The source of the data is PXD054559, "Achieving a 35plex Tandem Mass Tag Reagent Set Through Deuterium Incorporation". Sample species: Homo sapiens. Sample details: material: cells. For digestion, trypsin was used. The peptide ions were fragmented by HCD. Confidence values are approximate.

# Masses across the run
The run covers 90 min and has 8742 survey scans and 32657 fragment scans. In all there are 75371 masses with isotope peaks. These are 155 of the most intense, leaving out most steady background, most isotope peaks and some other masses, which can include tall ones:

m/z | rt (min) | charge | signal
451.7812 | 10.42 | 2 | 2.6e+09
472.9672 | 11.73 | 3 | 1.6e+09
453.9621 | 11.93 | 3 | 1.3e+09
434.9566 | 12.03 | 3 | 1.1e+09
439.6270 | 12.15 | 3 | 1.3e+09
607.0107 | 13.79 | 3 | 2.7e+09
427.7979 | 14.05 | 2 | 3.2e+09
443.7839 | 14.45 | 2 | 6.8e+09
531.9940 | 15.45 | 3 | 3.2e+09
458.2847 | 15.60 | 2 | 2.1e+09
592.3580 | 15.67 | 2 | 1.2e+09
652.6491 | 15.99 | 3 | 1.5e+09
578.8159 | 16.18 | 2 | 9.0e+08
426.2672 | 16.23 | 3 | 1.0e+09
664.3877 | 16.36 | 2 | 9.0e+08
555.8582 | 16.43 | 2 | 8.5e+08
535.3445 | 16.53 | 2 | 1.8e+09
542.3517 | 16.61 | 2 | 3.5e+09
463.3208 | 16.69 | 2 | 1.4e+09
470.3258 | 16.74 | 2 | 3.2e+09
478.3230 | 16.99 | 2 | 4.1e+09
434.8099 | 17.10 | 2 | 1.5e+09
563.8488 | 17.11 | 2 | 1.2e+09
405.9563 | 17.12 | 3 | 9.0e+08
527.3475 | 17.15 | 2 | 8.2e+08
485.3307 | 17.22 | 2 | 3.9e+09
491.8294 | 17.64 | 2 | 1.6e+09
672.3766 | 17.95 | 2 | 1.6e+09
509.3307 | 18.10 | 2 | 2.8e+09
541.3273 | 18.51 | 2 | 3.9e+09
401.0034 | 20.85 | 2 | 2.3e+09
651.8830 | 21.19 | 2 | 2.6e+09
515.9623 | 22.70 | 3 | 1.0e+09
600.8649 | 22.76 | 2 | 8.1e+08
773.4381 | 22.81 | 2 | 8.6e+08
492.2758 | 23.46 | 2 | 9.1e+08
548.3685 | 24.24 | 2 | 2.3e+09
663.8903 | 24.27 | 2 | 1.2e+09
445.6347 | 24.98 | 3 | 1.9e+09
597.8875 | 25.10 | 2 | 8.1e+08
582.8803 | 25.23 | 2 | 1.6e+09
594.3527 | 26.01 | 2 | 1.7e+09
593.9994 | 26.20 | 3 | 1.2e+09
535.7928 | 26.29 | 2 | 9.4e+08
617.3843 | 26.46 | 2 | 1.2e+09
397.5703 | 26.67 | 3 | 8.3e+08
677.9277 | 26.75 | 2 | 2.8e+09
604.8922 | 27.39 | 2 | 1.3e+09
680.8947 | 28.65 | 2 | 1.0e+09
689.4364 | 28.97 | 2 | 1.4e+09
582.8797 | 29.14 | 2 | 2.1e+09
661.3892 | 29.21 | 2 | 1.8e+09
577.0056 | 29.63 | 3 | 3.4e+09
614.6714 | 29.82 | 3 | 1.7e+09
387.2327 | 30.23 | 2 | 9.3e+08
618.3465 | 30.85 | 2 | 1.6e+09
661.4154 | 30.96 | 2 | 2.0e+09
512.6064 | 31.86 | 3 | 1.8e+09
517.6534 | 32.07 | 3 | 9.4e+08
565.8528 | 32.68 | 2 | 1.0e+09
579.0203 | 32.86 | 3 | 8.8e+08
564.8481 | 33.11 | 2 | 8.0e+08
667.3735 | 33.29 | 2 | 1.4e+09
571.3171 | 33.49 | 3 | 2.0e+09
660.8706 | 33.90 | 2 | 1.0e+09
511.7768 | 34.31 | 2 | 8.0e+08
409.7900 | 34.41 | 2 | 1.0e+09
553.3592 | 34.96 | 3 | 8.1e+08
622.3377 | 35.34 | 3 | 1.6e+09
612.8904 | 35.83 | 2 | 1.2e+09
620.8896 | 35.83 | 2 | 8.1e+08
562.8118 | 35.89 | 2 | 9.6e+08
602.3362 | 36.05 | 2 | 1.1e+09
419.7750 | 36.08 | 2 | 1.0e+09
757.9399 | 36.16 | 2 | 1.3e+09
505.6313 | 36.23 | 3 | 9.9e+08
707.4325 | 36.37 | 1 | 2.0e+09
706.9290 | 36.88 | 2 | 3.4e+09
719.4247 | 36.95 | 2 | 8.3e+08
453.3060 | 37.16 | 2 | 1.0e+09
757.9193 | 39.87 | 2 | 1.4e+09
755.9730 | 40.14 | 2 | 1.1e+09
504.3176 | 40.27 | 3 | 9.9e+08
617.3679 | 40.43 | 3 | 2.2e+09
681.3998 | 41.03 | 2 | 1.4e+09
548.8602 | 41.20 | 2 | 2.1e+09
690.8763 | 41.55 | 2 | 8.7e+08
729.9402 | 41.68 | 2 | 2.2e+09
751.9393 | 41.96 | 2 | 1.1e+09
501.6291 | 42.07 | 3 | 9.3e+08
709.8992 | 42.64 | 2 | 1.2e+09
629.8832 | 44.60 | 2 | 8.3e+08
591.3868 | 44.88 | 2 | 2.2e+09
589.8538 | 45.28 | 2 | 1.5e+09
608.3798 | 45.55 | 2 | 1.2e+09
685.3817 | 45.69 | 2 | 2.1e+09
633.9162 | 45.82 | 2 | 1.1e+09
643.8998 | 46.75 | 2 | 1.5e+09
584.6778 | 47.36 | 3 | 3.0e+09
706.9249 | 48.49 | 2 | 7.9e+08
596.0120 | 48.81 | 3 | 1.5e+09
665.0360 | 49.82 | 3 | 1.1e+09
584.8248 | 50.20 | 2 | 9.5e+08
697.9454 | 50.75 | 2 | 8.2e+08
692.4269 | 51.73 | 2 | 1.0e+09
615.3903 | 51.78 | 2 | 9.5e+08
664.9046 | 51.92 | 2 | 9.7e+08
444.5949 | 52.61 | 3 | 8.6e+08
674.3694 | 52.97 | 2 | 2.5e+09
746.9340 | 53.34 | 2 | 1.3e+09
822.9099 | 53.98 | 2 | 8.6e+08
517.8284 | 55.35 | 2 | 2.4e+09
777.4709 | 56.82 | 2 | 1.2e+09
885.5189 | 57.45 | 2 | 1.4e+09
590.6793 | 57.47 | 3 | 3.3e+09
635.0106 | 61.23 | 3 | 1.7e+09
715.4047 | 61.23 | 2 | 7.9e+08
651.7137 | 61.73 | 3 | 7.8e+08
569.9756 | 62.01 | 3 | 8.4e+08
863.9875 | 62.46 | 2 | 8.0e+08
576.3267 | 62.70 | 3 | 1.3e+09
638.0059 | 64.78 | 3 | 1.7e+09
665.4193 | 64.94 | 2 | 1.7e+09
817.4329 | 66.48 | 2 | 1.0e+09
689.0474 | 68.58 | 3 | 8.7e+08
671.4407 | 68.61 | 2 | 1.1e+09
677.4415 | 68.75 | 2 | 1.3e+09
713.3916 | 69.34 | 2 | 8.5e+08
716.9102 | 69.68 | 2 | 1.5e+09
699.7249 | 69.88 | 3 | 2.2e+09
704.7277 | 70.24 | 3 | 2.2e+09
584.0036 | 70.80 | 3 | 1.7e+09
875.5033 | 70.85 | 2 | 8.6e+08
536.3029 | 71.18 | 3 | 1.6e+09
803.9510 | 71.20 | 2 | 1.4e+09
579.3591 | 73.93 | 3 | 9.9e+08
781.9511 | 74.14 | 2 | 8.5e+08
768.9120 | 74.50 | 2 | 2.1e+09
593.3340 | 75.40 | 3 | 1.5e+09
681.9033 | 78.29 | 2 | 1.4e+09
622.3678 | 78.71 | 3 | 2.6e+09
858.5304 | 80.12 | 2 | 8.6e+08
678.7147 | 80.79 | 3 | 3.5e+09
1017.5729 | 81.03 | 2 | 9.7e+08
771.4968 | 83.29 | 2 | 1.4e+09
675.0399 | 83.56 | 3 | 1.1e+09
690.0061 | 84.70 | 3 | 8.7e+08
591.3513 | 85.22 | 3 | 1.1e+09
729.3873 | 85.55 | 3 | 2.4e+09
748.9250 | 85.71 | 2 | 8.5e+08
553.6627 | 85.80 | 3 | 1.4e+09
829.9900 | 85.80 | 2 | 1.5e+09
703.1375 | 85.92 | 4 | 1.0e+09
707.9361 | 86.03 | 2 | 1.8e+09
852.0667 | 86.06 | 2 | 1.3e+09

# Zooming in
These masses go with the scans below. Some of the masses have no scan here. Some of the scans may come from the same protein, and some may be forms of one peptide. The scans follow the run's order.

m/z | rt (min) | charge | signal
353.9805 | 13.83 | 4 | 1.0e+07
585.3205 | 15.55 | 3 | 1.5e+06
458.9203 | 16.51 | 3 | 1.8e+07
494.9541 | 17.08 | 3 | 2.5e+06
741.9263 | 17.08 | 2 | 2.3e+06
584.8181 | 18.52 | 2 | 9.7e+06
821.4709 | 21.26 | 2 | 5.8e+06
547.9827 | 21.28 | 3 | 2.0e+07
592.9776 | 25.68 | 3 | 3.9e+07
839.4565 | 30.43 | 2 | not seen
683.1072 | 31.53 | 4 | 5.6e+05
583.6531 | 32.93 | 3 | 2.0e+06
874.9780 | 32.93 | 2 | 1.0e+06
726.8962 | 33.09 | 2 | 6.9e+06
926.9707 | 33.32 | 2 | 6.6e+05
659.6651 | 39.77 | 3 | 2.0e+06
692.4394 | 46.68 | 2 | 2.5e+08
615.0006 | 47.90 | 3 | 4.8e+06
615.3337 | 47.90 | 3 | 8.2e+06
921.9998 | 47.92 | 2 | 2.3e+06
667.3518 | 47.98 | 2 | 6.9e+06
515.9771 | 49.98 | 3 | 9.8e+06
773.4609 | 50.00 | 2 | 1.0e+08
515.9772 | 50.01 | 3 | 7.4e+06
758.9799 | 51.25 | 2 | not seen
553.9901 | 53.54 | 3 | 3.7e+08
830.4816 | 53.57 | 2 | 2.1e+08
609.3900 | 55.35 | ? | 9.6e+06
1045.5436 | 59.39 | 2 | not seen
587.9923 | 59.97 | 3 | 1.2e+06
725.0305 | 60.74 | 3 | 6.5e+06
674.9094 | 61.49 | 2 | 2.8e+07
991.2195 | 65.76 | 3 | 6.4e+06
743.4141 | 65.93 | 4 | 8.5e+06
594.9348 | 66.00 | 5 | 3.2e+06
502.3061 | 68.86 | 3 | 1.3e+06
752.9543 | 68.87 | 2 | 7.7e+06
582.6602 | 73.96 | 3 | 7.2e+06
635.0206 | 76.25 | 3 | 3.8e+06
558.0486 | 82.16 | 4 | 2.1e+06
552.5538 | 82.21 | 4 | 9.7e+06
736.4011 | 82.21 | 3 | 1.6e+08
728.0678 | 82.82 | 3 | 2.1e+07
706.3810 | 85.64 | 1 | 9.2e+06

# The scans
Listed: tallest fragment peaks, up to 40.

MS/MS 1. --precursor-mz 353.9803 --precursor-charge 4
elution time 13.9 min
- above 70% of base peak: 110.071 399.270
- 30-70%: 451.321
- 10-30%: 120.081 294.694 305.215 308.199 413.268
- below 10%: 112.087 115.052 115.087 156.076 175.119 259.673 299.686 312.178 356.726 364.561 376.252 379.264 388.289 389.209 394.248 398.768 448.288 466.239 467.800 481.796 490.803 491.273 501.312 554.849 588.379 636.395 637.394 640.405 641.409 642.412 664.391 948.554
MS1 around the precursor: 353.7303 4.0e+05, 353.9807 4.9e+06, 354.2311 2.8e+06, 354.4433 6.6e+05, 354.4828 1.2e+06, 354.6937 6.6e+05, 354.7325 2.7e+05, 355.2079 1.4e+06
Identified fragments:
451.321	y(1) +K[TMTpro]
588.379	y(2) +H
294.694	y(2)(2+)
448.288	y(5)(2+) +PPL
259.673	b(2)(2+) +[TMTpro]-GR
308.199	b(3)(2+) +P
356.726	b(4)(2+) +P
413.268	b(5)(2+) +L
481.796	b(6)(2+) +H
501.312	b(2)-17
299.686	b(3)-17(2+)
110.071	imm(H)
112.087	imm(R-17)
305.215	intact tag
Proposed sequence: [TMTpro]-GRPPLHK[TMTpro]
Match confidence: very strong, 99%

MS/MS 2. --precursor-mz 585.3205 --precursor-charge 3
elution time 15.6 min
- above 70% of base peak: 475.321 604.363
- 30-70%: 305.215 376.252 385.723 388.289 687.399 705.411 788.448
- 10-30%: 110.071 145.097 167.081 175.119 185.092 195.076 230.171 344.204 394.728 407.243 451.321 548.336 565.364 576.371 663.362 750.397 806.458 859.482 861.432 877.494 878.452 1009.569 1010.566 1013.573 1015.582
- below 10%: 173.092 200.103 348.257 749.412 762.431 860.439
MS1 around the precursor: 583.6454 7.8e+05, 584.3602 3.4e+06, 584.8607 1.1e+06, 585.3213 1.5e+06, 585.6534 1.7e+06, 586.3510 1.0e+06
Identified fragments: no ion series assigned
Proposed sequence: unassigned

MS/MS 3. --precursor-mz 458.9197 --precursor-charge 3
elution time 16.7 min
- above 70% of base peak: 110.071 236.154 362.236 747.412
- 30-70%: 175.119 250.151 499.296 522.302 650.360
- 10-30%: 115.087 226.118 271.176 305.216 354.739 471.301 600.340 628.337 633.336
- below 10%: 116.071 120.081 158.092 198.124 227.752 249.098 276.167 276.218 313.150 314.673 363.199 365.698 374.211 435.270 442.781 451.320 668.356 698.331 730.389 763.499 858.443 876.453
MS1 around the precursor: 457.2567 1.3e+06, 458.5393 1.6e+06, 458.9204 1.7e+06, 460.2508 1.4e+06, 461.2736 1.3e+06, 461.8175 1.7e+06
Identified fragments:
175.119	y(1) +R
435.270	y(3) +FI
522.302	y(4) +S
650.360	y(5) +Q
747.412	y(6) +P
374.211	y(6)(2+)
876.453	y(7) +E
362.236	b(1) +[TMTpro]-G
499.296	b(2) +H
250.151	b(2)(2+)
628.337	b(3) +E
314.673	b(3)(2+)
363.199	b(4)(2+) +P
158.092	y(1)-17
271.176	y(2)-17
633.336	y(5)-17
730.389	y(6)-17
365.698	y(6)-17(2+)
858.443	y(7)-18
471.301	a(2)
600.340	a(3)
198.124	int. PQ-28
226.118	int. PQ
313.150	int. PQS
110.071	imm(H)
120.081	imm(F)
305.216	intact tag
Proposed sequence: [TMTpro]-GHEPQSFIR
Match confidence: very strong, 99%

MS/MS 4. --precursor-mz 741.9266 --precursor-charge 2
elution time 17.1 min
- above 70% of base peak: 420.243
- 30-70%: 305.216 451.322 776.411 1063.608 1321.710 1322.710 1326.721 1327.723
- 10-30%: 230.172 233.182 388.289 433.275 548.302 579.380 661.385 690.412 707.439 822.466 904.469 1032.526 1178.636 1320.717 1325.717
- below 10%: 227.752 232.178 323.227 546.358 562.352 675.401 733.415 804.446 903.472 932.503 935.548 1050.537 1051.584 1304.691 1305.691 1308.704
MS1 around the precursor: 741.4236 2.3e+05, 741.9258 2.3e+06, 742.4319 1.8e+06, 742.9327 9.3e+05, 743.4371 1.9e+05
Identified fragments:
451.322	y(1) +K[TMTpro]
579.380	y(2) +Q
707.439	y(3) +Q
822.466	y(4) +D
935.548	y(5) +L
1063.608	y(7) +GA
420.243	b(1) +[TMTpro]-N[Deamidated]
548.302	b(3) +GA
661.385	b(4) +L
776.411	b(5) +D
904.469	b(6) +Q
1032.526	b(7) +Q
562.352	y(2)-17
690.412	y(3)-17
733.415	precursor-17(2+)
305.216	intact tag
Proposed sequence: [TMTpro]-N[Deamidated]GALDQQK[TMTpro]
Match confidence: very strong, 99%

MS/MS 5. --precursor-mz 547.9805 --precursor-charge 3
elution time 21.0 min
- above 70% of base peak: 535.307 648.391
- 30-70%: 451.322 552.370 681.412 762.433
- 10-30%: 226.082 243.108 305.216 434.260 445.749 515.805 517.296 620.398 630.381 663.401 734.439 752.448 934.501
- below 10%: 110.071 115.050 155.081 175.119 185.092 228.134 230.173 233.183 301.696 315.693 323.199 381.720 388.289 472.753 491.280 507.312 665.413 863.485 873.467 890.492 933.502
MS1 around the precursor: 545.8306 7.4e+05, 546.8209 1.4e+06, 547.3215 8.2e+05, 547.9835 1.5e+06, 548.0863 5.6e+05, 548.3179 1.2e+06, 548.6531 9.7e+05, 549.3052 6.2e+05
Identified fragments:
451.322	y(1) +K[TMTpro]
552.370	y(2) +T
681.412	y(3) +E
752.448	y(4) +A
434.260	b(1) +[TMTpro]-E
535.307	b(2) +T
648.391	b(3) +L
762.433	b(4) +N
890.492	b(5) +Q
663.401	y(3)-18
734.439	y(4)-18
863.485	y(5)-17
517.296	b(2)-18
630.381	b(3)-18
873.467	b(5)-17
507.312	a(2)
620.398	a(3)
228.134	int. LN
243.108	int. NQ
305.216	intact tag
Proposed sequence: [TMTpro]-ETLNQAETK[TMTpro]
Match confidence: very strong, 99%

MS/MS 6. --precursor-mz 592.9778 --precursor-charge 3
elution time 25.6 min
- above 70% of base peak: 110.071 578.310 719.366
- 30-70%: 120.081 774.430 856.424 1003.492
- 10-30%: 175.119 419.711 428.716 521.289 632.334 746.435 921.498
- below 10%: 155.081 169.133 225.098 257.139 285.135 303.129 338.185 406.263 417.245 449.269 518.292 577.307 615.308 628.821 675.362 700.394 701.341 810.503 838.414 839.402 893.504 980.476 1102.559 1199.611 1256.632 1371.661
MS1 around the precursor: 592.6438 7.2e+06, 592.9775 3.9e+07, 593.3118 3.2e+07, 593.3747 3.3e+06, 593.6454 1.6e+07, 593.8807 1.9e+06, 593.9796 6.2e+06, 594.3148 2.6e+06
Identified fragments:
175.119	y(1) +R
417.245	y(3) +LE
518.292	y(4) +T
632.334	y(5) +N
719.366	y(6) +S
856.424	y(7) +H
428.716	y(7)(2+)
1003.492	y(8) +F
1102.559	y(9) +V
1199.611	y(10) +P
1256.632	y(11) +G
628.821	y(11)(2+)
1371.661	y(12) +D
406.263	b(1) +[TMTpro]-T
521.289	b(2) +D
578.310	b(3) +G
675.362	b(4) +P
774.430	b(5) +V
921.498	b(6) +F
615.308	y(5)-17
838.414	y(7)-18
839.402	y(7)-17
419.711	y(7)-18(2+)
746.435	a(5)
893.504	a(6)
155.081	int. GP
225.098	int. HS
257.139	int. FH-28
285.135	int. FH
303.129	int. SNT
110.071	imm(H)
120.081	imm(F)
Proposed sequence: [TMTpro]-TDGPVFHSNTLER
Match confidence: very strong, 99%

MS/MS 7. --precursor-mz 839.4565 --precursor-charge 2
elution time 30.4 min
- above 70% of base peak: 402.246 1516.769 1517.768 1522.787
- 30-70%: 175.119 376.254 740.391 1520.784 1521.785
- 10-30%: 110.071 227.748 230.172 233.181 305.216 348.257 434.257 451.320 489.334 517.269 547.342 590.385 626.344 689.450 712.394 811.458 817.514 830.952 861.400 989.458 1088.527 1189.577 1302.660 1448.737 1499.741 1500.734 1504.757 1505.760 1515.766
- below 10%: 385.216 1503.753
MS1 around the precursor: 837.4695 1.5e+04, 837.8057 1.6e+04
Identified fragments:
175.119	y(1) +R
402.246	y(3) +NL
517.269	y(4) +D
861.400	y(7) +SQE
989.458	y(8) +Q
1088.527	y(9) +V
1189.577	y(10) +T
1302.660	y(11) +L
376.254	b(1) +[TMTpro]-A
489.334	b(2) +L
590.385	b(3) +T
689.450	b(4) +V
817.514	b(5) +Q
385.216	y(3)-17
348.257	a(1)
830.952	precursor-17(2+)
305.216	intact tag
Proposed sequence: [TMTpro]-ALTVQSQEDNLR
Match confidence: very strong, 99%

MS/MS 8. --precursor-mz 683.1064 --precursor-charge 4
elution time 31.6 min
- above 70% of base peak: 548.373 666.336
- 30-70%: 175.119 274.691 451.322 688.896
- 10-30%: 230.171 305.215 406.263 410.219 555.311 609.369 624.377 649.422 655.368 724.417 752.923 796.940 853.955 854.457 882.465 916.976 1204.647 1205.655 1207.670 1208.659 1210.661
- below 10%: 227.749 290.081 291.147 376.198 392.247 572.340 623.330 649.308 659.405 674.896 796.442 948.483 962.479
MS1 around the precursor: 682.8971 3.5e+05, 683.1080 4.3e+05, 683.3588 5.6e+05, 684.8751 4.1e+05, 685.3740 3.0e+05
Identified fragments:
451.322	y(1) +K[TMTpro]
548.373	y(2) +P
274.691	y(2)(2+)
406.263	b(1) +[TMTpro]-T
624.377	b(9)(2+)
688.896	b(10)(2+) +E
724.417	b(11)(2+) +A
752.923	b(12)(2+) +G
796.442	b(13)(2+) +S
853.955	b(14)(2+) +D
882.465	b(15)(2+) +G
962.479	b(16)(2+) +C[Carbamidomethyl]
659.405	y(3)-18
948.483	y(5)-18
290.081	int. C[Carbamidomethyl]E
305.215	intact tag
796.940	b(13)(2+)+i
854.457	b(14)(2+)+i
Proposed sequence: [TMTpro]-TPPPRPSPLEAGSDGC[Carbamidomethyl]EEPK[TMTpro]
Match confidence: very strong, 99%

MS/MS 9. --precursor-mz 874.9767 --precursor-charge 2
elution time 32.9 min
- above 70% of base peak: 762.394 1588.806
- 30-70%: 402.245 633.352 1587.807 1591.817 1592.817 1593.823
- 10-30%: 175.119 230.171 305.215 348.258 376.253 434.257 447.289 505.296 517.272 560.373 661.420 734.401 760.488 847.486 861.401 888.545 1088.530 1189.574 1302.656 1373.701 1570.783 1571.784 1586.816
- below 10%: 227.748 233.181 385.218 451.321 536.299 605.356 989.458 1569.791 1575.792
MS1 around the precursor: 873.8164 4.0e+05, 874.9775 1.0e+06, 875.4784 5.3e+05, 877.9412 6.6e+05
Relative to scan 7, this peptide measures about 71.04 Da heavier. The peaks in common include scan 7's y(1), y(3), y(4), y(7), y(8), y(9), y(10) and y(11). Moved by the same mass: scan 7's b(2) to 560.373 (b(3) here), b(3) to 661.420 (b(4) here), b(4) to 760.488 (b(5) here), b(5) to 888.545 (b(6) here).
Identified fragments:
175.119	y(1) +R
402.245	y(3) +NL
517.272	y(4) +D
861.401	y(7) +SQE
989.458	y(8) +Q
1088.530	y(9) +V
1189.574	y(10) +T
1302.656	y(11) +L
1373.701	y(12) +A
376.253	b(1) +[TMTpro]-A
447.289	b(2) +A
560.373	b(3) +L
661.420	b(4) +T
760.488	b(5) +V
888.545	b(6) +Q
385.218	y(3)-17
348.258	a(1)
305.215	intact tag
Proposed sequence: [TMTpro]-AALTVQSQEDNLR
Match confidence: very strong, 99%

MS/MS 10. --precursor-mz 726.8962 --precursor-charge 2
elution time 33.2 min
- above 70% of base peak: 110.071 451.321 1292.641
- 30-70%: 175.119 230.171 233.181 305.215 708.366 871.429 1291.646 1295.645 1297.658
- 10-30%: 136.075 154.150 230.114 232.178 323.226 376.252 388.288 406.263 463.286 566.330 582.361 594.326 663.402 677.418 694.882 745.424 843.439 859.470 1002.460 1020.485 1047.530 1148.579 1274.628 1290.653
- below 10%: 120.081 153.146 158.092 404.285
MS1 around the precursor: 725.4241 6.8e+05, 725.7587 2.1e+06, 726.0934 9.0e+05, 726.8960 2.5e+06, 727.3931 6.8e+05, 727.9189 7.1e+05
Identified fragments:
451.321	y(1) +K[TMTpro]
582.361	y(2) +M
745.424	y(3) +Y
859.470	y(4) +N
1047.530	y(6) +GM
406.263	b(1) +[TMTpro]-T
463.286	b(2) +G
594.326	b(3) +M
708.366	b(4) +N
871.429	b(5) +Y
1002.460	b(6) +M
566.330	a(3)
843.439	a(5)
136.075	imm(Y)
305.215	intact tag
Proposed sequence: [TMTpro]-TGMNYMK[TMTpro]
Match confidence: very strong, 99%

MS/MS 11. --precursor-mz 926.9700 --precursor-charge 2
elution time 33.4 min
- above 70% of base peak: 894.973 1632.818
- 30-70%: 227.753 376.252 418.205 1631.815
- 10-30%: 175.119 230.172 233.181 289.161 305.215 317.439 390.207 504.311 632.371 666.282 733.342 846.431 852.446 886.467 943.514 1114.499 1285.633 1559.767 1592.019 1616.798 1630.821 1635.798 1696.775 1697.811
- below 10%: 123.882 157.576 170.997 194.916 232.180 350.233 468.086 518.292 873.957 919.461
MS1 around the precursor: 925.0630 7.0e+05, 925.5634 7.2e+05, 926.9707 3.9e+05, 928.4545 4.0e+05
Identified fragments:
175.119	y(1) +R
289.161	y(2) +N
418.205	y(3) +E
733.342	y(6) +LSD
846.431	y(7) +I
376.252	b(1) +[TMTpro]-A
504.311	b(2) +Q
632.371	b(3) +Q
1285.633	y(11)-64
943.514	b(6)-64
894.973	precursor-64(2+)
305.215	intact tag
Proposed sequence: [TMTpro]-AQQM[Oxidation]VEILSDENR
Match confidence: very strong, 99%

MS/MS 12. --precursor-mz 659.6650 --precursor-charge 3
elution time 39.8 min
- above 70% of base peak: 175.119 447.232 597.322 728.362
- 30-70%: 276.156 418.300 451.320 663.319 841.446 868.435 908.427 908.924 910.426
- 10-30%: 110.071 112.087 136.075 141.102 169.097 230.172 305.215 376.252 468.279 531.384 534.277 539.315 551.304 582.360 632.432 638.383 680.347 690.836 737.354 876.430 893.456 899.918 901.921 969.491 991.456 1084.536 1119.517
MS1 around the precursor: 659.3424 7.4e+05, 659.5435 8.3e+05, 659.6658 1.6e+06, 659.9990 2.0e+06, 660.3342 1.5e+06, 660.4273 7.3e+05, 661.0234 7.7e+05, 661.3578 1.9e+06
Identified fragments:
175.119	y(1) +R
551.304	y(4) +GYR
276.156	y(4)(2+)
680.347	y(5) +E
893.456	y(7) +NV
447.232	y(7)(2+)
690.836	y(11)(2+)
468.279	b(1) +[TMTpro]-Y
597.322	b(2) +E
728.362	b(3) +M
841.446	b(4) +L
1084.536	b(6) +QD
534.277	y(4)-17
663.319	y(5)-17
876.430	y(7)-17
991.456	y(8)-17
1119.517	y(9)-17
112.087	imm(R-17)
136.075	imm(Y)
305.215	intact tag
Proposed sequence: [TMTpro]-YEMLQDNVEGYRR
Match confidence: very strong, 99%

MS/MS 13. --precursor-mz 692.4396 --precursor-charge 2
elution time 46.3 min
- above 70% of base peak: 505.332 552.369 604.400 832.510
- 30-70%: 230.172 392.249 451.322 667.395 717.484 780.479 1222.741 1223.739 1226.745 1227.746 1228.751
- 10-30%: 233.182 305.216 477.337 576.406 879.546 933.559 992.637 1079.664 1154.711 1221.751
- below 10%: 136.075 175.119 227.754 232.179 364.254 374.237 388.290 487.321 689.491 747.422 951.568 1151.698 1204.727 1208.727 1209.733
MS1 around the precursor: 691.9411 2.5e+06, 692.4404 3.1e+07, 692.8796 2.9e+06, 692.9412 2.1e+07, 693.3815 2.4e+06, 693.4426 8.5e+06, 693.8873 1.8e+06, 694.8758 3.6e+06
Identified fragments:
451.322	y(1) +K[TMTpro]
552.369	y(2) +T
667.395	y(3) +D
780.479	y(4) +L
879.546	y(5) +V
992.637	y(6) +L
392.249	b(1) +[TMTpro]-S
505.332	b(2) +L
604.400	b(3) +V
717.484	b(4) +L
832.510	b(5) +D
933.559	b(6) +T
487.321	b(2)-18
364.254	a(1)
477.337	a(2)
576.406	a(3)
689.491	a(4)
305.216	intact tag
Proposed sequence: [TMTpro]-SLVLDTK[TMTpro]
Match confidence: very strong, 99%

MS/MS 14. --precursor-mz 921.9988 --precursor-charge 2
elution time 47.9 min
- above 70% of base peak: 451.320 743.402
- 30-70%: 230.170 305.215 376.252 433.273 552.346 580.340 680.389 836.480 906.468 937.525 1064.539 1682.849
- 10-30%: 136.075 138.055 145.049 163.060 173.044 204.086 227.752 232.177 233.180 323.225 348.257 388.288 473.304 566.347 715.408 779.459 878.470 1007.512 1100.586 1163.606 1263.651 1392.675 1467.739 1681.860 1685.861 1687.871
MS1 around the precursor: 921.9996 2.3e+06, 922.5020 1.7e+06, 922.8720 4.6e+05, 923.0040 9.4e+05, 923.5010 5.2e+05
Identified fragments:
451.320	y(1) +K[TMTpro]
566.347	y(2) +D
680.389	y(3) +N
779.459	y(4) +V
836.480	y(5) +G
937.525	y(6) +T
1100.586	y(7) +Y
1263.651	y(8) +Y
1467.739	y(10) +GF
376.252	b(1) +[TMTpro]-A
433.273	b(2) +G
580.340	b(3) +F
743.402	b(4) +Y
906.468	b(5) +Y
1007.512	b(6) +T
1064.539	b(7) +G
1163.606	b(8) +V
1392.675	b(10) +ND
348.257	a(1)
552.346	a(3)
715.408	a(4)
878.470	a(5)
136.075	imm(Y)
305.215	intact tag
Proposed sequence: [TMTpro]-AGFYYTGVNDK[TMTpro]
Match confidence: very strong, 99%

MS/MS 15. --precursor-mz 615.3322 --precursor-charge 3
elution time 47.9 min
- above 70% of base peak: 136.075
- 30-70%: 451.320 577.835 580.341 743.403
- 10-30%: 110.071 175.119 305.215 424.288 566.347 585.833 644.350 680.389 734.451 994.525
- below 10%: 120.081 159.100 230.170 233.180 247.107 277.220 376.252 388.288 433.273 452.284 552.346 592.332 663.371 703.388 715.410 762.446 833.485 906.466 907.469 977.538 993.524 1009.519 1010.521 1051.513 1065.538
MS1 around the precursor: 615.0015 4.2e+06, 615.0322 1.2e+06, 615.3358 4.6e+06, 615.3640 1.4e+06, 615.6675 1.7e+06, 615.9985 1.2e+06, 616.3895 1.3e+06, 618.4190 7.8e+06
Identified fragments:
451.320	y(1) +K[TMTpro]
566.347	y(2) +D
680.389	y(3) +N
376.252	b(1) +[TMTpro]-A
433.273	b(2) +G
580.341	b(3) +F
743.403	b(4) +Y
906.466	b(5) +Y
552.346	a(3)
715.410	a(4)
120.081	imm(F)
136.075	imm(Y)
305.215	intact tag
907.469	b(5)+i
Proposed sequence: [TMTpro]-AGFYYTGVNDK[TMTpro] isolated at M+1
Match confidence: strong, 90%

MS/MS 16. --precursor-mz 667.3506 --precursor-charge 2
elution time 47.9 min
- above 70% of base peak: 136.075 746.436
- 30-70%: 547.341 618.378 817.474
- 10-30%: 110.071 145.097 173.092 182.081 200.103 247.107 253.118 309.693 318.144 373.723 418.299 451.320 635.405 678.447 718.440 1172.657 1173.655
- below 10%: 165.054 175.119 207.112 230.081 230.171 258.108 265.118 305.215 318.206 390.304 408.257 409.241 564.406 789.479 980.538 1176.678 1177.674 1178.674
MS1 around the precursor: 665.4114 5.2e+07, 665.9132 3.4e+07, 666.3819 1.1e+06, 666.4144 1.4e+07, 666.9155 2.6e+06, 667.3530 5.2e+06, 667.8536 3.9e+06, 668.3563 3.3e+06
Identified fragments:
182.081	y(1) +Y
253.118	y(2) +A
418.299	b(1) +[TMTpro]-L
547.341	b(2) +E
618.378	b(3) +A
746.436	b(4) +Q
817.474	b(5) +A
980.538	b(6) +Y
390.304	a(1)
718.440	a(4)
789.479	a(5)
145.097	int. TA-28
173.092	int. TA
200.103	int. AQ
247.107	int. YT-18
265.118	int. YT
136.075	imm(Y)
305.215	intact tag
Proposed sequence: [TMTpro]-LEAQAYTAY
Match confidence: very strong, 99%

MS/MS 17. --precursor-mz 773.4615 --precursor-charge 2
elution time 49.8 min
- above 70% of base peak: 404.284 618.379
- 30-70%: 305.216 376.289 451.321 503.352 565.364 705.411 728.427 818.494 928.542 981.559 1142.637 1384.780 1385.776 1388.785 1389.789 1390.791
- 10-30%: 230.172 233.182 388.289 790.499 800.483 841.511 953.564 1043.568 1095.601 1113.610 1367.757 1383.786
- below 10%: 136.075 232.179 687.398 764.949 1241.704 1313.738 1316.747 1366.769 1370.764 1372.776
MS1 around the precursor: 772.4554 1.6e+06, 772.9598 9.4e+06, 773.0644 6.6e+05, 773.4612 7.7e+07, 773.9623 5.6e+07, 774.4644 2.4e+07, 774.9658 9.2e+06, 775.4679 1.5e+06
Identified fragments:
451.321	y(1) +K[TMTpro]
565.364	y(2) +N
728.427	y(3) +Y
841.511	y(4) +L
928.542	y(5) +S
1043.568	y(6) +D
1142.637	y(7) +V
404.284	b(1) +[TMTpro]-V
503.352	b(2) +V
618.379	b(3) +D
705.411	b(4) +S
818.494	b(5) +L
981.559	b(6) +Y
1095.601	b(7) +N
687.398	b(4)-18
800.483	b(5)-18
376.289	a(1)
790.499	a(5)
953.564	a(6)
764.949	precursor-17(2+)
136.075	imm(Y)
305.216	intact tag
Proposed sequence: [TMTpro]-VVDSLYNK[TMTpro]
Match confidence: very strong, 99%

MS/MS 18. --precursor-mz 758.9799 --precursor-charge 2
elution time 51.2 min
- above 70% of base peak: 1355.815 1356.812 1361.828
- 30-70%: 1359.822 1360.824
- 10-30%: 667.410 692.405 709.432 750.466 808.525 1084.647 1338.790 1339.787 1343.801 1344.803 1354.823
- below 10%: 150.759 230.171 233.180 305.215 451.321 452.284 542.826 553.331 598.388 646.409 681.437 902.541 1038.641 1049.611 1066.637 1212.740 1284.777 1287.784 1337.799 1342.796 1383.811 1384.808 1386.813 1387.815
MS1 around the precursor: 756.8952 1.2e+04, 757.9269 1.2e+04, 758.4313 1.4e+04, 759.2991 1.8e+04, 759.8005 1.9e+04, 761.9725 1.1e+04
Identified fragments:
451.321	y(1) +K[TMTpro]
598.388	y(2) +F
808.525	y(4) +PL
452.284	b(1) +[TMTpro]-F
553.331	b(2) +T
709.432	b(3) +R
1066.637	b(6) +PLF
692.405	b(3)-17
902.541	b(5)-17
1049.611	b(6)-17
681.437	a(3)
1038.641	a(6)
750.466	precursor-17(2+)
305.215	intact tag
Proposed sequence: [TMTpro]-FTRPLFK[TMTpro]
Match confidence: very strong, 99%

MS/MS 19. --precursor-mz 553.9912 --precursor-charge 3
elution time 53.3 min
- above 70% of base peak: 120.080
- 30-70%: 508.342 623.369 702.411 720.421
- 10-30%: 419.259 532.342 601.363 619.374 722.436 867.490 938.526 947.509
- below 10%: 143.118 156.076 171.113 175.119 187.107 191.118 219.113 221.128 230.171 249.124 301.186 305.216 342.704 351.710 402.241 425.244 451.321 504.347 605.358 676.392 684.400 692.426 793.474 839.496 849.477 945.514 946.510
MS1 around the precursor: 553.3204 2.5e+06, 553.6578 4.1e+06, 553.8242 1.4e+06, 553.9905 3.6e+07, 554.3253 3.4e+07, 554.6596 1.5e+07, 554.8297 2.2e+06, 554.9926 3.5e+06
Identified fragments:
451.321	y(1) +K[TMTpro]
508.342	y(2) +G
623.369	y(3) +D
722.436	y(4) +V
793.474	y(5) +A
419.259	b(1) +[TMTpro]-N
532.342	b(2) +L
619.374	b(3) +S
720.421	b(4) +T
867.490	b(5) +F
938.526	b(6) +A
605.358	y(3)-18
601.363	b(3)-18
702.411	b(4)-18
849.477	b(5)-18
504.347	a(2)
692.426	a(4)
839.496	a(5)
143.118	int. AV-28
171.113	int. AV
191.118	int. FA-28
219.113	int. FA
221.128	int. TF-28
249.124	int. TF
120.080	imm(F)
305.216	intact tag
Proposed sequence: [TMTpro]-NLSTFAVDGK[TMTpro]
Match confidence: very strong, 99%

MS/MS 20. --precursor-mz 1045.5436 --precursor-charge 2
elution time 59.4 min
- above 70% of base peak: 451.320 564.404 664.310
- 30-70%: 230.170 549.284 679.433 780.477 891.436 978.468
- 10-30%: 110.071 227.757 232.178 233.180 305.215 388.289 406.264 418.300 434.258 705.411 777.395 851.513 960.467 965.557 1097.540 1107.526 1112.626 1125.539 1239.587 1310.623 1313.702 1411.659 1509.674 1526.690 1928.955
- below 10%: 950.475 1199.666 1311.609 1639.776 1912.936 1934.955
Identified fragments:
451.320	y(1) +K[TMTpro]
564.404	y(2) +L
679.433	y(3) +D
780.477	y(4) +T
851.513	y(5) +A
965.557	y(6) +N
1112.626	y(7) +F
1199.666	y(8) +S
1313.702	y(9) +N
434.258	b(1) +[TMTpro]-E
549.284	b(2) +D
664.310	b(3) +D
777.395	b(4) +L
891.436	b(5) +N
978.468	b(6) +S
1125.539	b(7) +F
1239.587	b(8) +N
1310.623	b(9) +A
1411.659	b(10) +T
1526.690	b(11) +D
1639.776	b(12) +L
960.467	b(6)-18
1107.526	b(7)-18
1509.674	b(11)-17
406.264	a(1)
950.475	a(6)
1097.540	a(7)
305.215	intact tag
Proposed sequence: [TMTpro]-EDDLNSFNATDLK[TMTpro]
Match confidence: strong, 90%

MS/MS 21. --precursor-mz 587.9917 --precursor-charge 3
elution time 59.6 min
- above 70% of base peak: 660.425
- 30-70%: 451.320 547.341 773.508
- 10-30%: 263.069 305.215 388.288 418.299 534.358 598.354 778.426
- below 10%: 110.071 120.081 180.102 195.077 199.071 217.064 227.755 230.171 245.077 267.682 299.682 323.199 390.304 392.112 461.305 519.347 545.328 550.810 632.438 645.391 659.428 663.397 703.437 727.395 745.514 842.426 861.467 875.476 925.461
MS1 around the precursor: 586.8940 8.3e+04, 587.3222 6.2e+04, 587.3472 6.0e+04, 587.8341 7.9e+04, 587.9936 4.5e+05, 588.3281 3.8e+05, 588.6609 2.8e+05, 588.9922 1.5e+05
Identified fragments:
451.320	y(1) +K[TMTpro]
598.354	y(2) +M[Oxidation]
299.682	y(2)(2+)
727.395	y(3) +E
842.426	y(4) +D
418.299	b(1) +[TMTpro]-L
547.341	b(2) +E
660.425	b(3) +L
773.508	b(4) +I
534.358	y(2)-64
267.682	y(2)-64(2+)
663.397	y(3)-64
778.426	y(4)-64
925.461	y(5)-64
390.304	a(1)
519.347	a(2)
745.514	a(4)
245.077	int. DE
263.069	int. M[Oxidation]D
392.112	int. M[Oxidation]DE
305.215	intact tag
Proposed sequence: [TMTpro]-LELIM[Oxidation]DEM[Oxidation]K[TMTpro]
Match confidence: very strong, 99%

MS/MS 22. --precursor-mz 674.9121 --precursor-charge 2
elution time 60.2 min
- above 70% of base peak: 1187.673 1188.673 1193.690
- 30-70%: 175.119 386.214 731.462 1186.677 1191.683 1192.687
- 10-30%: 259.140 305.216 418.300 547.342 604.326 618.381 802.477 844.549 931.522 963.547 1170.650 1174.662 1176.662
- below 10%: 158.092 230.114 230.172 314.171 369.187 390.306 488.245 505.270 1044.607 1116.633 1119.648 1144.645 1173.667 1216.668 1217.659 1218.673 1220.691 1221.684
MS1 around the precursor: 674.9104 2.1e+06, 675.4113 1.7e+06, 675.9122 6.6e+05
Identified fragments:
175.119	y(1) +R
505.270	y(4) +TQT
802.477	y(7) +ALI
931.522	y(8) +E
418.300	b(1) +[TMTpro]-L
547.342	b(2) +E
618.381	b(3) +A
731.462	b(4) +L
844.549	b(5) +I
158.092	y(1)-17
259.140	y(2)-17
386.214	y(3)-18
488.245	y(4)-17
390.306	a(1)
314.171	int. EAL
305.216	intact tag
Proposed sequence: [TMTpro]-LEALITQTR
Match confidence: very strong, 99%

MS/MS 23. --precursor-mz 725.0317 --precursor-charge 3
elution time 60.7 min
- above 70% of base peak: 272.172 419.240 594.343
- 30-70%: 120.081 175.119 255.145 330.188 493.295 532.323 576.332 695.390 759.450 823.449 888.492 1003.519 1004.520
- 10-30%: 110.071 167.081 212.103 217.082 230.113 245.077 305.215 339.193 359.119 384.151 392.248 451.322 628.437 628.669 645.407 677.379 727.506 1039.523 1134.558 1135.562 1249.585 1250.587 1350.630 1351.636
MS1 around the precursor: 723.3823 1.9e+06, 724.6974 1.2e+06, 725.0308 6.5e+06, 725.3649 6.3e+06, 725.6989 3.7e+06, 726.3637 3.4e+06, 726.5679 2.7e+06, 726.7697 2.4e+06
Identified fragments:
175.119	y(1) +R
272.172	y(2) +P
419.240	y(3) +F
532.323	y(4) +L
645.407	y(5) +I
759.450	y(6) +N
888.492	y(7) +E
1003.519	y(8) +D
1134.558	y(9) +M
1249.585	y(10) +D
1350.630	y(11) +T
392.248	b(1) +[TMTpro]-S
493.295	b(2) +T
594.343	b(3) +T
695.390	b(4) +T
823.449	b(5) +Q
1039.523	b(7) +TD
255.145	y(2)-17
576.332	b(3)-18
677.379	b(4)-18
212.103	int. TQ-18
217.082	int. TD
230.113	int. TQ
245.077	int. DE
359.119	int. DEN
120.081	imm(F)
305.215	intact tag
1004.520	y(8)+i
1135.562	y(9)+i
Proposed sequence: [TMTpro]-STTTQTDMDENILFPR
Match confidence: very strong, 99%

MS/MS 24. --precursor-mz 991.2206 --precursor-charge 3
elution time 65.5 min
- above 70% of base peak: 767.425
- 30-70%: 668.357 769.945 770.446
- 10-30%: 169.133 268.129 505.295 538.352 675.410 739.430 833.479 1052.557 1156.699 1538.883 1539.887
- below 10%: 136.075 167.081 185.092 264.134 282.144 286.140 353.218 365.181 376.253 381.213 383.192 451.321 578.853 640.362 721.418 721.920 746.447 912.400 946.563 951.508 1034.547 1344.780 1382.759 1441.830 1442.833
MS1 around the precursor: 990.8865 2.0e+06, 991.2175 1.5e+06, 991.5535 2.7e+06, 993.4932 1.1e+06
Identified fragments:
451.321	y(1) +K[TMTpro]
538.352	y(2) +S
675.410	y(3) +H
746.447	y(4) +A
833.479	y(5) +S
946.563	y(6) +L
1156.699	y(8) +PL
578.853	y(8)(2+)
1344.780	y(10) +ST
1441.830	y(11) +P
721.418	y(11)(2+)
1538.883	y(12) +P
769.945	y(12)(2+)
376.253	b(1) +[TMTpro]-A
505.295	b(2) +E
668.357	b(3) +Y
767.425	b(4) +V
951.508	b(6) +PS
1052.557	b(7) +T
1034.547	b(7)-18
640.362	a(3)
739.430	a(4)
167.081	int. PS-18
185.092	int. PS
264.134	int. PSP-18
268.129	int. PST-18
282.144	int. PSP
286.140	int. PST
381.213	int. PSPV
383.192	int. PSTP
136.075	imm(Y)
721.920	y(11)(2+)+i
770.446	y(12)(2+)+i
1442.833	y(11)+i
1539.887	y(12)+i
Proposed sequence: [TMTpro]-AEYVPSTPSPVPPSTPLLSAHSK[TMTpro] isolated at M+1
Match confidence: very strong, 99%

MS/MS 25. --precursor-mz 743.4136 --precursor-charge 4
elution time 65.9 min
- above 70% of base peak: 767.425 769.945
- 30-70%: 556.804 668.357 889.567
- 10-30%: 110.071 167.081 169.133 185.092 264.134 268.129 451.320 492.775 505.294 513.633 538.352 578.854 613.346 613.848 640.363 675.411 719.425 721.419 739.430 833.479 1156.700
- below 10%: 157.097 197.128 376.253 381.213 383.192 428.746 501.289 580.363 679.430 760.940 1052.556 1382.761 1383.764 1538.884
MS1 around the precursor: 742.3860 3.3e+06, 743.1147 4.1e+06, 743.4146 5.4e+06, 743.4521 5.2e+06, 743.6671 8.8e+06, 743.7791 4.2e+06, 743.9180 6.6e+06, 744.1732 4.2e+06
Identified fragments:
451.320	y(1) +K[TMTpro]
538.352	y(2) +S
675.411	y(3) +H
833.479	y(5) +SA
1156.700	y(8) +PLL
578.854	y(8)(2+)
721.419	y(11)(2+) +PST
1538.884	y(12) +P
769.945	y(12)(2+)
513.633	y(12)(3+)
640.363	y(16)(3+)
376.253	b(1) +[TMTpro]-A
505.294	b(2) +E
668.357	b(3) +Y
767.425	b(4) +V
1052.556	b(7) +PST
760.940	y(12)-18(2+)
739.430	a(4)
157.097	int. PS-28
167.081	int. PS-18
169.133	int. VP-28
185.092	int. PS
197.128	int. VP
381.213	int. PSPV
383.192	int. PSTP
110.071	imm(H)
Proposed sequence: [TMTpro]-AEYVPSTPSPVPPSTPLLSAHSK[TMTpro]
Match confidence: very strong, 99%

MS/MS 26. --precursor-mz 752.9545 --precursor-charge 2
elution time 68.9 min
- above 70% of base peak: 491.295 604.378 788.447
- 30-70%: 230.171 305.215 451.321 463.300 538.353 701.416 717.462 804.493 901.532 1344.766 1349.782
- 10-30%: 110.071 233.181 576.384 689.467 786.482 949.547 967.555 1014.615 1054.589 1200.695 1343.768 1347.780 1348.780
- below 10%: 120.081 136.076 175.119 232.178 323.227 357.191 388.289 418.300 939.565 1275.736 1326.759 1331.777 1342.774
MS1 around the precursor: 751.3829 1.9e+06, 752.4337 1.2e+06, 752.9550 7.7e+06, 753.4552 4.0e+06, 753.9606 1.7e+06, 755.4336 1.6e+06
Identified fragments:
451.321	y(1) +K[TMTpro]
538.353	y(2) +S
701.416	y(3) +Y
788.447	y(4) +S
901.532	y(5) +I
1014.615	y(6) +L
491.295	b(1) +[TMTpro]-W
604.378	b(2) +L
717.462	b(3) +I
804.493	b(4) +S
967.555	b(5) +Y
1054.589	b(6) +S
786.482	b(4)-18
949.547	b(5)-18
463.300	a(1)
576.384	a(2)
689.467	a(3)
939.565	a(5)
136.076	imm(Y)
305.215	intact tag
Proposed sequence: [TMTpro]-WLISYSK[TMTpro]
Match confidence: very strong, 99%

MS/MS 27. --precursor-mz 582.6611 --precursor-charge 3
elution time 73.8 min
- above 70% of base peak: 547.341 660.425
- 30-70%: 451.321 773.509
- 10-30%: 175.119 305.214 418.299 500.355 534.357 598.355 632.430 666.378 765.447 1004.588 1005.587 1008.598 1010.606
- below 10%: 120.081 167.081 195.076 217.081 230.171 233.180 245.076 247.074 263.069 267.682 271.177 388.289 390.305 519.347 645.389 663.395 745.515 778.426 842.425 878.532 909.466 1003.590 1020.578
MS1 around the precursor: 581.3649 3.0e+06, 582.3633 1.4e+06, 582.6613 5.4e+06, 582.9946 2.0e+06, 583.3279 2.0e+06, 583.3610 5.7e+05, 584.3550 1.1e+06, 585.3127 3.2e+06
Relative to scan 21, the neutral mass is about 15.99 Da lighter. The peaks in common include that scan's b(1), b(2), b(3), b(4), y(1), y(2) and y(4).
Identified fragments:
451.321	y(1) +K[TMTpro]
598.355	y(2) +M[Oxidation]
842.425	y(4) +DE
418.299	b(1) +[TMTpro]-L
547.341	b(2) +E
660.425	b(3) +L
773.509	b(4) +I
534.357	y(2)-64
663.395	y(3)-64
778.426	y(4)-64
909.466	y(5)-64
390.305	a(1)
519.347	a(2)
632.430	a(3)
745.515	a(4)
217.081	int. DE-28
245.076	int. DE
247.074	int. MD
305.214	intact tag
Proposed sequence: [TMTpro]-LELIMDEM[Oxidation]K[TMTpro]
Match confidence: very strong, 99%
Probable second peptide in the scan: [TMTpro]-VFDVIIR/2 at m/z 583.37, with y(1) 175.119, y(4) 500.355, b(3) 666.378, b(4) 765.447, b(5) 878.532

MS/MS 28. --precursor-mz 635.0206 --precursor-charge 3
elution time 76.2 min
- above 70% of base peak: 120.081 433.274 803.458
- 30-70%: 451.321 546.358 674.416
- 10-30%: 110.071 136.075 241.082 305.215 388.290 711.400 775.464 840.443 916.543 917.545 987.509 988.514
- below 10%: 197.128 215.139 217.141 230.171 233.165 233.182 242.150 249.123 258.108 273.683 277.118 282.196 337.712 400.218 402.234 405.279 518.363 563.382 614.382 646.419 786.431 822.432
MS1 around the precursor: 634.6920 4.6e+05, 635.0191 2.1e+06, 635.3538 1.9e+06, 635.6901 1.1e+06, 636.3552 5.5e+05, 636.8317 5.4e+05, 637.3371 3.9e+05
Identified fragments:
451.321	y(1) +K[TMTpro]
614.382	y(2) +Y
711.400	y(3) +N[Ammonia-loss]
840.443	y(4) +E
987.509	y(5) +F
433.274	b(1) +[TMTpro]-Q
546.358	b(2) +L
674.416	b(3) +Q
803.458	b(4) +E
916.543	b(5) +I
822.432	y(4)-18
786.431	b(4)-17
405.279	a(1)
518.363	a(2)
646.419	a(3)
775.464	a(4)
242.150	int. LQ
249.123	int. FE-28
258.108	int. QE
277.118	int. FE
120.081	imm(F)
136.075	imm(Y)
305.215	intact tag
917.545	b(5)+i
Proposed sequence: [TMTpro]-QLQEIFEN[Ammonia-loss]YK[TMTpro]
Match confidence: moderate, 75%
Other candidates: something else (very weak, 25%)

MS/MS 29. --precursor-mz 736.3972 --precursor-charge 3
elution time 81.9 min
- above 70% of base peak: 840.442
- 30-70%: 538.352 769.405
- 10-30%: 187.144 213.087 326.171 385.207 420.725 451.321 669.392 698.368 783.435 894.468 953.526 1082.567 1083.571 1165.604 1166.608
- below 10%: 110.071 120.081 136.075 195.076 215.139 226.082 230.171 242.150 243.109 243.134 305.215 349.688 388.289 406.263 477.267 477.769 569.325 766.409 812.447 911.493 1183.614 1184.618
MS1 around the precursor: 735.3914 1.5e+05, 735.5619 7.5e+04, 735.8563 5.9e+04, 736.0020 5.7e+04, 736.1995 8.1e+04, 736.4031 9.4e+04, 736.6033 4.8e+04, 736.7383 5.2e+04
Identified fragments:
451.321	y(1) +K[TMTpro]
538.352	y(2) +S
669.392	y(3) +M
783.435	y(4) +N
911.493	y(5) +Q
406.263	b(1) +[TMTpro]-T
569.325	b(2) +Y
698.368	b(3) +E
769.405	b(4) +A
840.442	b(5) +A
953.526	b(6) +L
1082.567	b(7) +E
1183.614	b(8) +T
766.409	y(4)-17
894.468	y(5)-17
1165.604	b(8)-18
812.447	a(5)
187.144	int. TI-28
215.139	int. TI
242.150	int. IQ
243.109	int. QN
243.134	int. LE
385.207	int. EAAL
136.075	imm(Y)
305.215	intact tag
1083.571	b(7)+i
1166.608	b(8)-18+i
1184.618	b(8)+i
Proposed sequence: [TMTpro]-TYEAALETIQNMSK[TMTpro]
Match confidence: strong, 90%

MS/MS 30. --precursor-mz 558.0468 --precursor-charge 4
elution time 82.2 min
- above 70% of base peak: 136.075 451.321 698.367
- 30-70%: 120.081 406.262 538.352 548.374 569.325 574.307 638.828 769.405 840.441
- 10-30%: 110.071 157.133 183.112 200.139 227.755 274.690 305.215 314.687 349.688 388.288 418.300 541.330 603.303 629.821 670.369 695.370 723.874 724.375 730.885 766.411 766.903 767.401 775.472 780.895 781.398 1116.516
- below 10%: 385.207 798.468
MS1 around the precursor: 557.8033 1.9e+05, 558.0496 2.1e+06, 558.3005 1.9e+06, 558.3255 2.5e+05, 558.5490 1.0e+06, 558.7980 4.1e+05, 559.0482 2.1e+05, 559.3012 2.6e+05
Relative to scan 29, this peptide measures about 21.99 Da heavier. Recurring here: that scan's b(1), b(2), b(3), b(4), b(5), y(1) and y(2).
Identified fragments:
451.321	y(1) +K[TMTpro]
538.352	y(2) +S
638.828	y(8)(2+)
695.370	y(9)(2+) +L
730.885	y(10)(2+) +A
766.411	y(11)(2+) +A
406.262	b(1) +[TMTpro]-T
569.325	b(2) +Y
698.367	b(3) +E
769.405	b(4) +A
840.441	b(5) +A
629.821	y(8)-18(2+)
541.330	a(2)
670.369	a(3)
385.207	int. EAAL
136.075	imm(Y)
305.215	intact tag
Proposed sequence: [TMTpro]-TYEAALETIQNMSK[TMTpro], carrying a sodium ion in place of a proton (+21.982 Da) at an undetermined site
Match confidence: strong, 90%

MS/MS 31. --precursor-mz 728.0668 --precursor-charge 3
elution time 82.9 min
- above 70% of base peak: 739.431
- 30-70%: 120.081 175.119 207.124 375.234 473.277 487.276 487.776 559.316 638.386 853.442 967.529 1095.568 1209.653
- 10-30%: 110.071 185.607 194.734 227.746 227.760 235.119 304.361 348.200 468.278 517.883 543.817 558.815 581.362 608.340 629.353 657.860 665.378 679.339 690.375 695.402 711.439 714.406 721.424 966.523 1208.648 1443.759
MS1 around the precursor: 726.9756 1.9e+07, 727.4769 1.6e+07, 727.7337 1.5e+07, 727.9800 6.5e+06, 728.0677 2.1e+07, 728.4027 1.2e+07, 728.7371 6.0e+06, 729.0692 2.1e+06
Identified fragments:
175.119	y(1) +R
375.234	y(3) +SL
690.375	y(6) +LSD
853.442	y(7) +Y
966.523	y(8) +L
1095.568	y(9) +E
1208.648	y(10) +L
468.278	b(1) +[TMTpro]-Y
581.362	b(2) +L
638.386	b(3) +G
739.431	b(4) +T
487.276	b(6)(2+) +PH
543.817	b(7)(2+) +L
608.340	b(8)(2+) +E
721.424	b(4)-18
711.439	a(4)
207.124	int. PH-28
235.119	int. PH
348.200	int. PHL
110.071	imm(H)
487.776	b(6)(2+)+i
967.529	y(8)+i
1209.653	y(10)+i
Proposed sequence: [TMTpro]-YLGTPHLELYLSDSLR isolated at M+1
Match confidence: very strong, 99%

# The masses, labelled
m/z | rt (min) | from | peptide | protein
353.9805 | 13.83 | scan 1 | [TMTpro]-GRPPLHK[TMTpro] | STAG1
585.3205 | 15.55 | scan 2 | unknown | -
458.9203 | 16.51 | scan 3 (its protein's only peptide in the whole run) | [TMTpro]-GHEPQSFIR | TSPYL1 (rests on one peptide)
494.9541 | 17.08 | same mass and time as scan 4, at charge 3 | [TMTpro]-N[Deamidated]GALDQQK[TMTpro] | TPR
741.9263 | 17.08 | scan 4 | [TMTpro]-N[Deamidated]GALDQQK[TMTpro] | TPR
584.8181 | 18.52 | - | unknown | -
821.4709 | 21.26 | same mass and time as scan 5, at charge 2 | [TMTpro]-ETLNQAETK[TMTpro] | TPR
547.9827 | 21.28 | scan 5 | [TMTpro]-ETLNQAETK[TMTpro] | TPR
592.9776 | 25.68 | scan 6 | [TMTpro]-TDGPVFHSNTLER | AMOT
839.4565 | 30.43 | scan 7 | [TMTpro]-ALTVQSQEDNLR | LTA4H
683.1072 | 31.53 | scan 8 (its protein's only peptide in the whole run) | [TMTpro]-TPPPRPSPLEAGSDGC[Carbamidomethyl]EEPK[TMTpro] | SPINDOC (rests on one peptide)
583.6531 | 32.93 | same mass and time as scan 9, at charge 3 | [TMTpro]-AALTVQSQEDNLR | LTA4H
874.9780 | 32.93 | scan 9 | [TMTpro]-AALTVQSQEDNLR | LTA4H
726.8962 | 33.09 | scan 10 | [TMTpro]-TGMNYMK[TMTpro] | STAG1
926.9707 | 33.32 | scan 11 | [TMTpro]-AQQM[Oxidation]VEILSDENR | AMOT
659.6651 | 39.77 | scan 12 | [TMTpro]-YEMLQDNVEGYRR | TPR
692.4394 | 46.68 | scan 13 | [TMTpro]-SLVLDTK[TMTpro] | LTA4H
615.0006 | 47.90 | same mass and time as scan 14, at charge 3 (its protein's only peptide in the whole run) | [TMTpro]-AGFYYTGVNDK[TMTpro] | BIRC2 (or a close relative) (rests on one peptide)
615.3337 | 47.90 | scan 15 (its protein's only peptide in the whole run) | [TMTpro]-AGFYYTGVNDK[TMTpro] isolated at M+1 | BIRC2 (or a close relative) (rests on one peptide)
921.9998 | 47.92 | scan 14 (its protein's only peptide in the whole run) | [TMTpro]-AGFYYTGVNDK[TMTpro] | BIRC2 (or a close relative) (rests on one peptide)
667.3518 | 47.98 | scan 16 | [TMTpro]-LEAQAYTAY | SRP68
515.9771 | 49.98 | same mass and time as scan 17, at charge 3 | [TMTpro]-VVDSLYNK[TMTpro] | PSMD11
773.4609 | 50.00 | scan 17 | [TMTpro]-VVDSLYNK[TMTpro] | PSMD11
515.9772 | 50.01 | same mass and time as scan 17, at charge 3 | [TMTpro]-VVDSLYNK[TMTpro] | PSMD11
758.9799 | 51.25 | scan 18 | [TMTpro]-FTRPLFK[TMTpro] | LTA4H
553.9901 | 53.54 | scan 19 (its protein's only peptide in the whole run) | [TMTpro]-NLSTFAVDGK[TMTpro] | GATD3 (rests on one peptide)
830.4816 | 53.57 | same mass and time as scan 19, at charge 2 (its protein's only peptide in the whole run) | [TMTpro]-NLSTFAVDGK[TMTpro] | GATD3 (rests on one peptide)
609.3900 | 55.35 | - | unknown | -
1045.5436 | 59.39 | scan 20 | [TMTpro]-EDDLNSFNATDLK[TMTpro] | LTA4H
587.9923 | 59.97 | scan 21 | [TMTpro]-LELIM[Oxidation]DEM[Oxidation]K[TMTpro] | PUM3
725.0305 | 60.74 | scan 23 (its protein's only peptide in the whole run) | [TMTpro]-STTTQTDMDENILFPR | FAM83D (rests on one peptide)
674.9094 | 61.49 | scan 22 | [TMTpro]-LEALITQTR | SRP68
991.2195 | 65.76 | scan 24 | [TMTpro]-AEYVPSTPSPVPPSTPLLSAHSK[TMTpro] isolated at M+1 | AMOT
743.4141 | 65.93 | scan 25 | [TMTpro]-AEYVPSTPSPVPPSTPLLSAHSK[TMTpro] | AMOT
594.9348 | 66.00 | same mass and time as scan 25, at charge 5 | [TMTpro]-AEYVPSTPSPVPPSTPLLSAHSK[TMTpro] | AMOT
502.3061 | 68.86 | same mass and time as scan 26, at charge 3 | [TMTpro]-WLISYSK[TMTpro] | ATP6V1A
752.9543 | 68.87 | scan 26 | [TMTpro]-WLISYSK[TMTpro] | ATP6V1A
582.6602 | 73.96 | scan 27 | [TMTpro]-LELIMDEM[Oxidation]K[TMTpro] | PUM3
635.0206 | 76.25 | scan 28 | [TMTpro]-QLQEIFEN[Ammonia-loss]YK[TMTpro] (uncertain) | TPR, if the peptide is right
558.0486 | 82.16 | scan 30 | [TMTpro]-TYEAALETIQNMSK[TMTpro] and a sodium ion in place of a proton (+21.982 Da), position not fixed by the fragments | PSMD11
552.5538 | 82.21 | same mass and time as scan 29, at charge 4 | [TMTpro]-TYEAALETIQNMSK[TMTpro] | PSMD11
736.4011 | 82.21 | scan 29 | [TMTpro]-TYEAALETIQNMSK[TMTpro] | PSMD11
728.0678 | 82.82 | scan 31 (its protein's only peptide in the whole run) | [TMTpro]-YLGTPHLELYLSDSLR isolated at M+1 | FAM83D (rests on one peptide)
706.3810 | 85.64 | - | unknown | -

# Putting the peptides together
- Scans 1 and 10: 2 peptides of Cohesin subunit SA-1 (STAG1, Q8WVM7). These scans cover residues 1080-1086 and 1171-1177 of its 1258 residues.
- Scans 4, 5 and 12: 3 peptides of Nucleoprotein TPR (TPR, P12270). These scans cover residues 725-737, 1481-1489 and 1585-1592 of its 2363 residues. Scan 28 may belong here too.
- Scans 6, 11, 24 and 25: 3 peptides of Angiomotin (AMOT, Q4VCS5). These scans cover residues 434-446, 834-856 and 1052-1064 of its 1084 residues.
- Scans 7, 9, 13, 18 and 20: 5 peptides of Leukotriene A-4 hydrolase (LTA4H, P09960). These scans cover residues 39-58, 481-493 and 567-573 of its 611 residues.
- Scans 16 and 22: 2 peptides of Signal recognition particle subunit SRP68 (SRP68, Q9UHB9). These scans cover residues 184-192 and 278-286 of its 627 residues.
- Scans 17, 29 and 30: 2 peptides of 26S proteasome non-ATPase regulatory subunit 11 (PSMD11, O00231). These scans cover residues 396-417 of its 422 residues.
- Scans 23 and 31: 2 peptides of Protein FAM83D (FAM83D, Q9H4H8). These scans cover residues 439-454 and 510-525 of its 585 residues.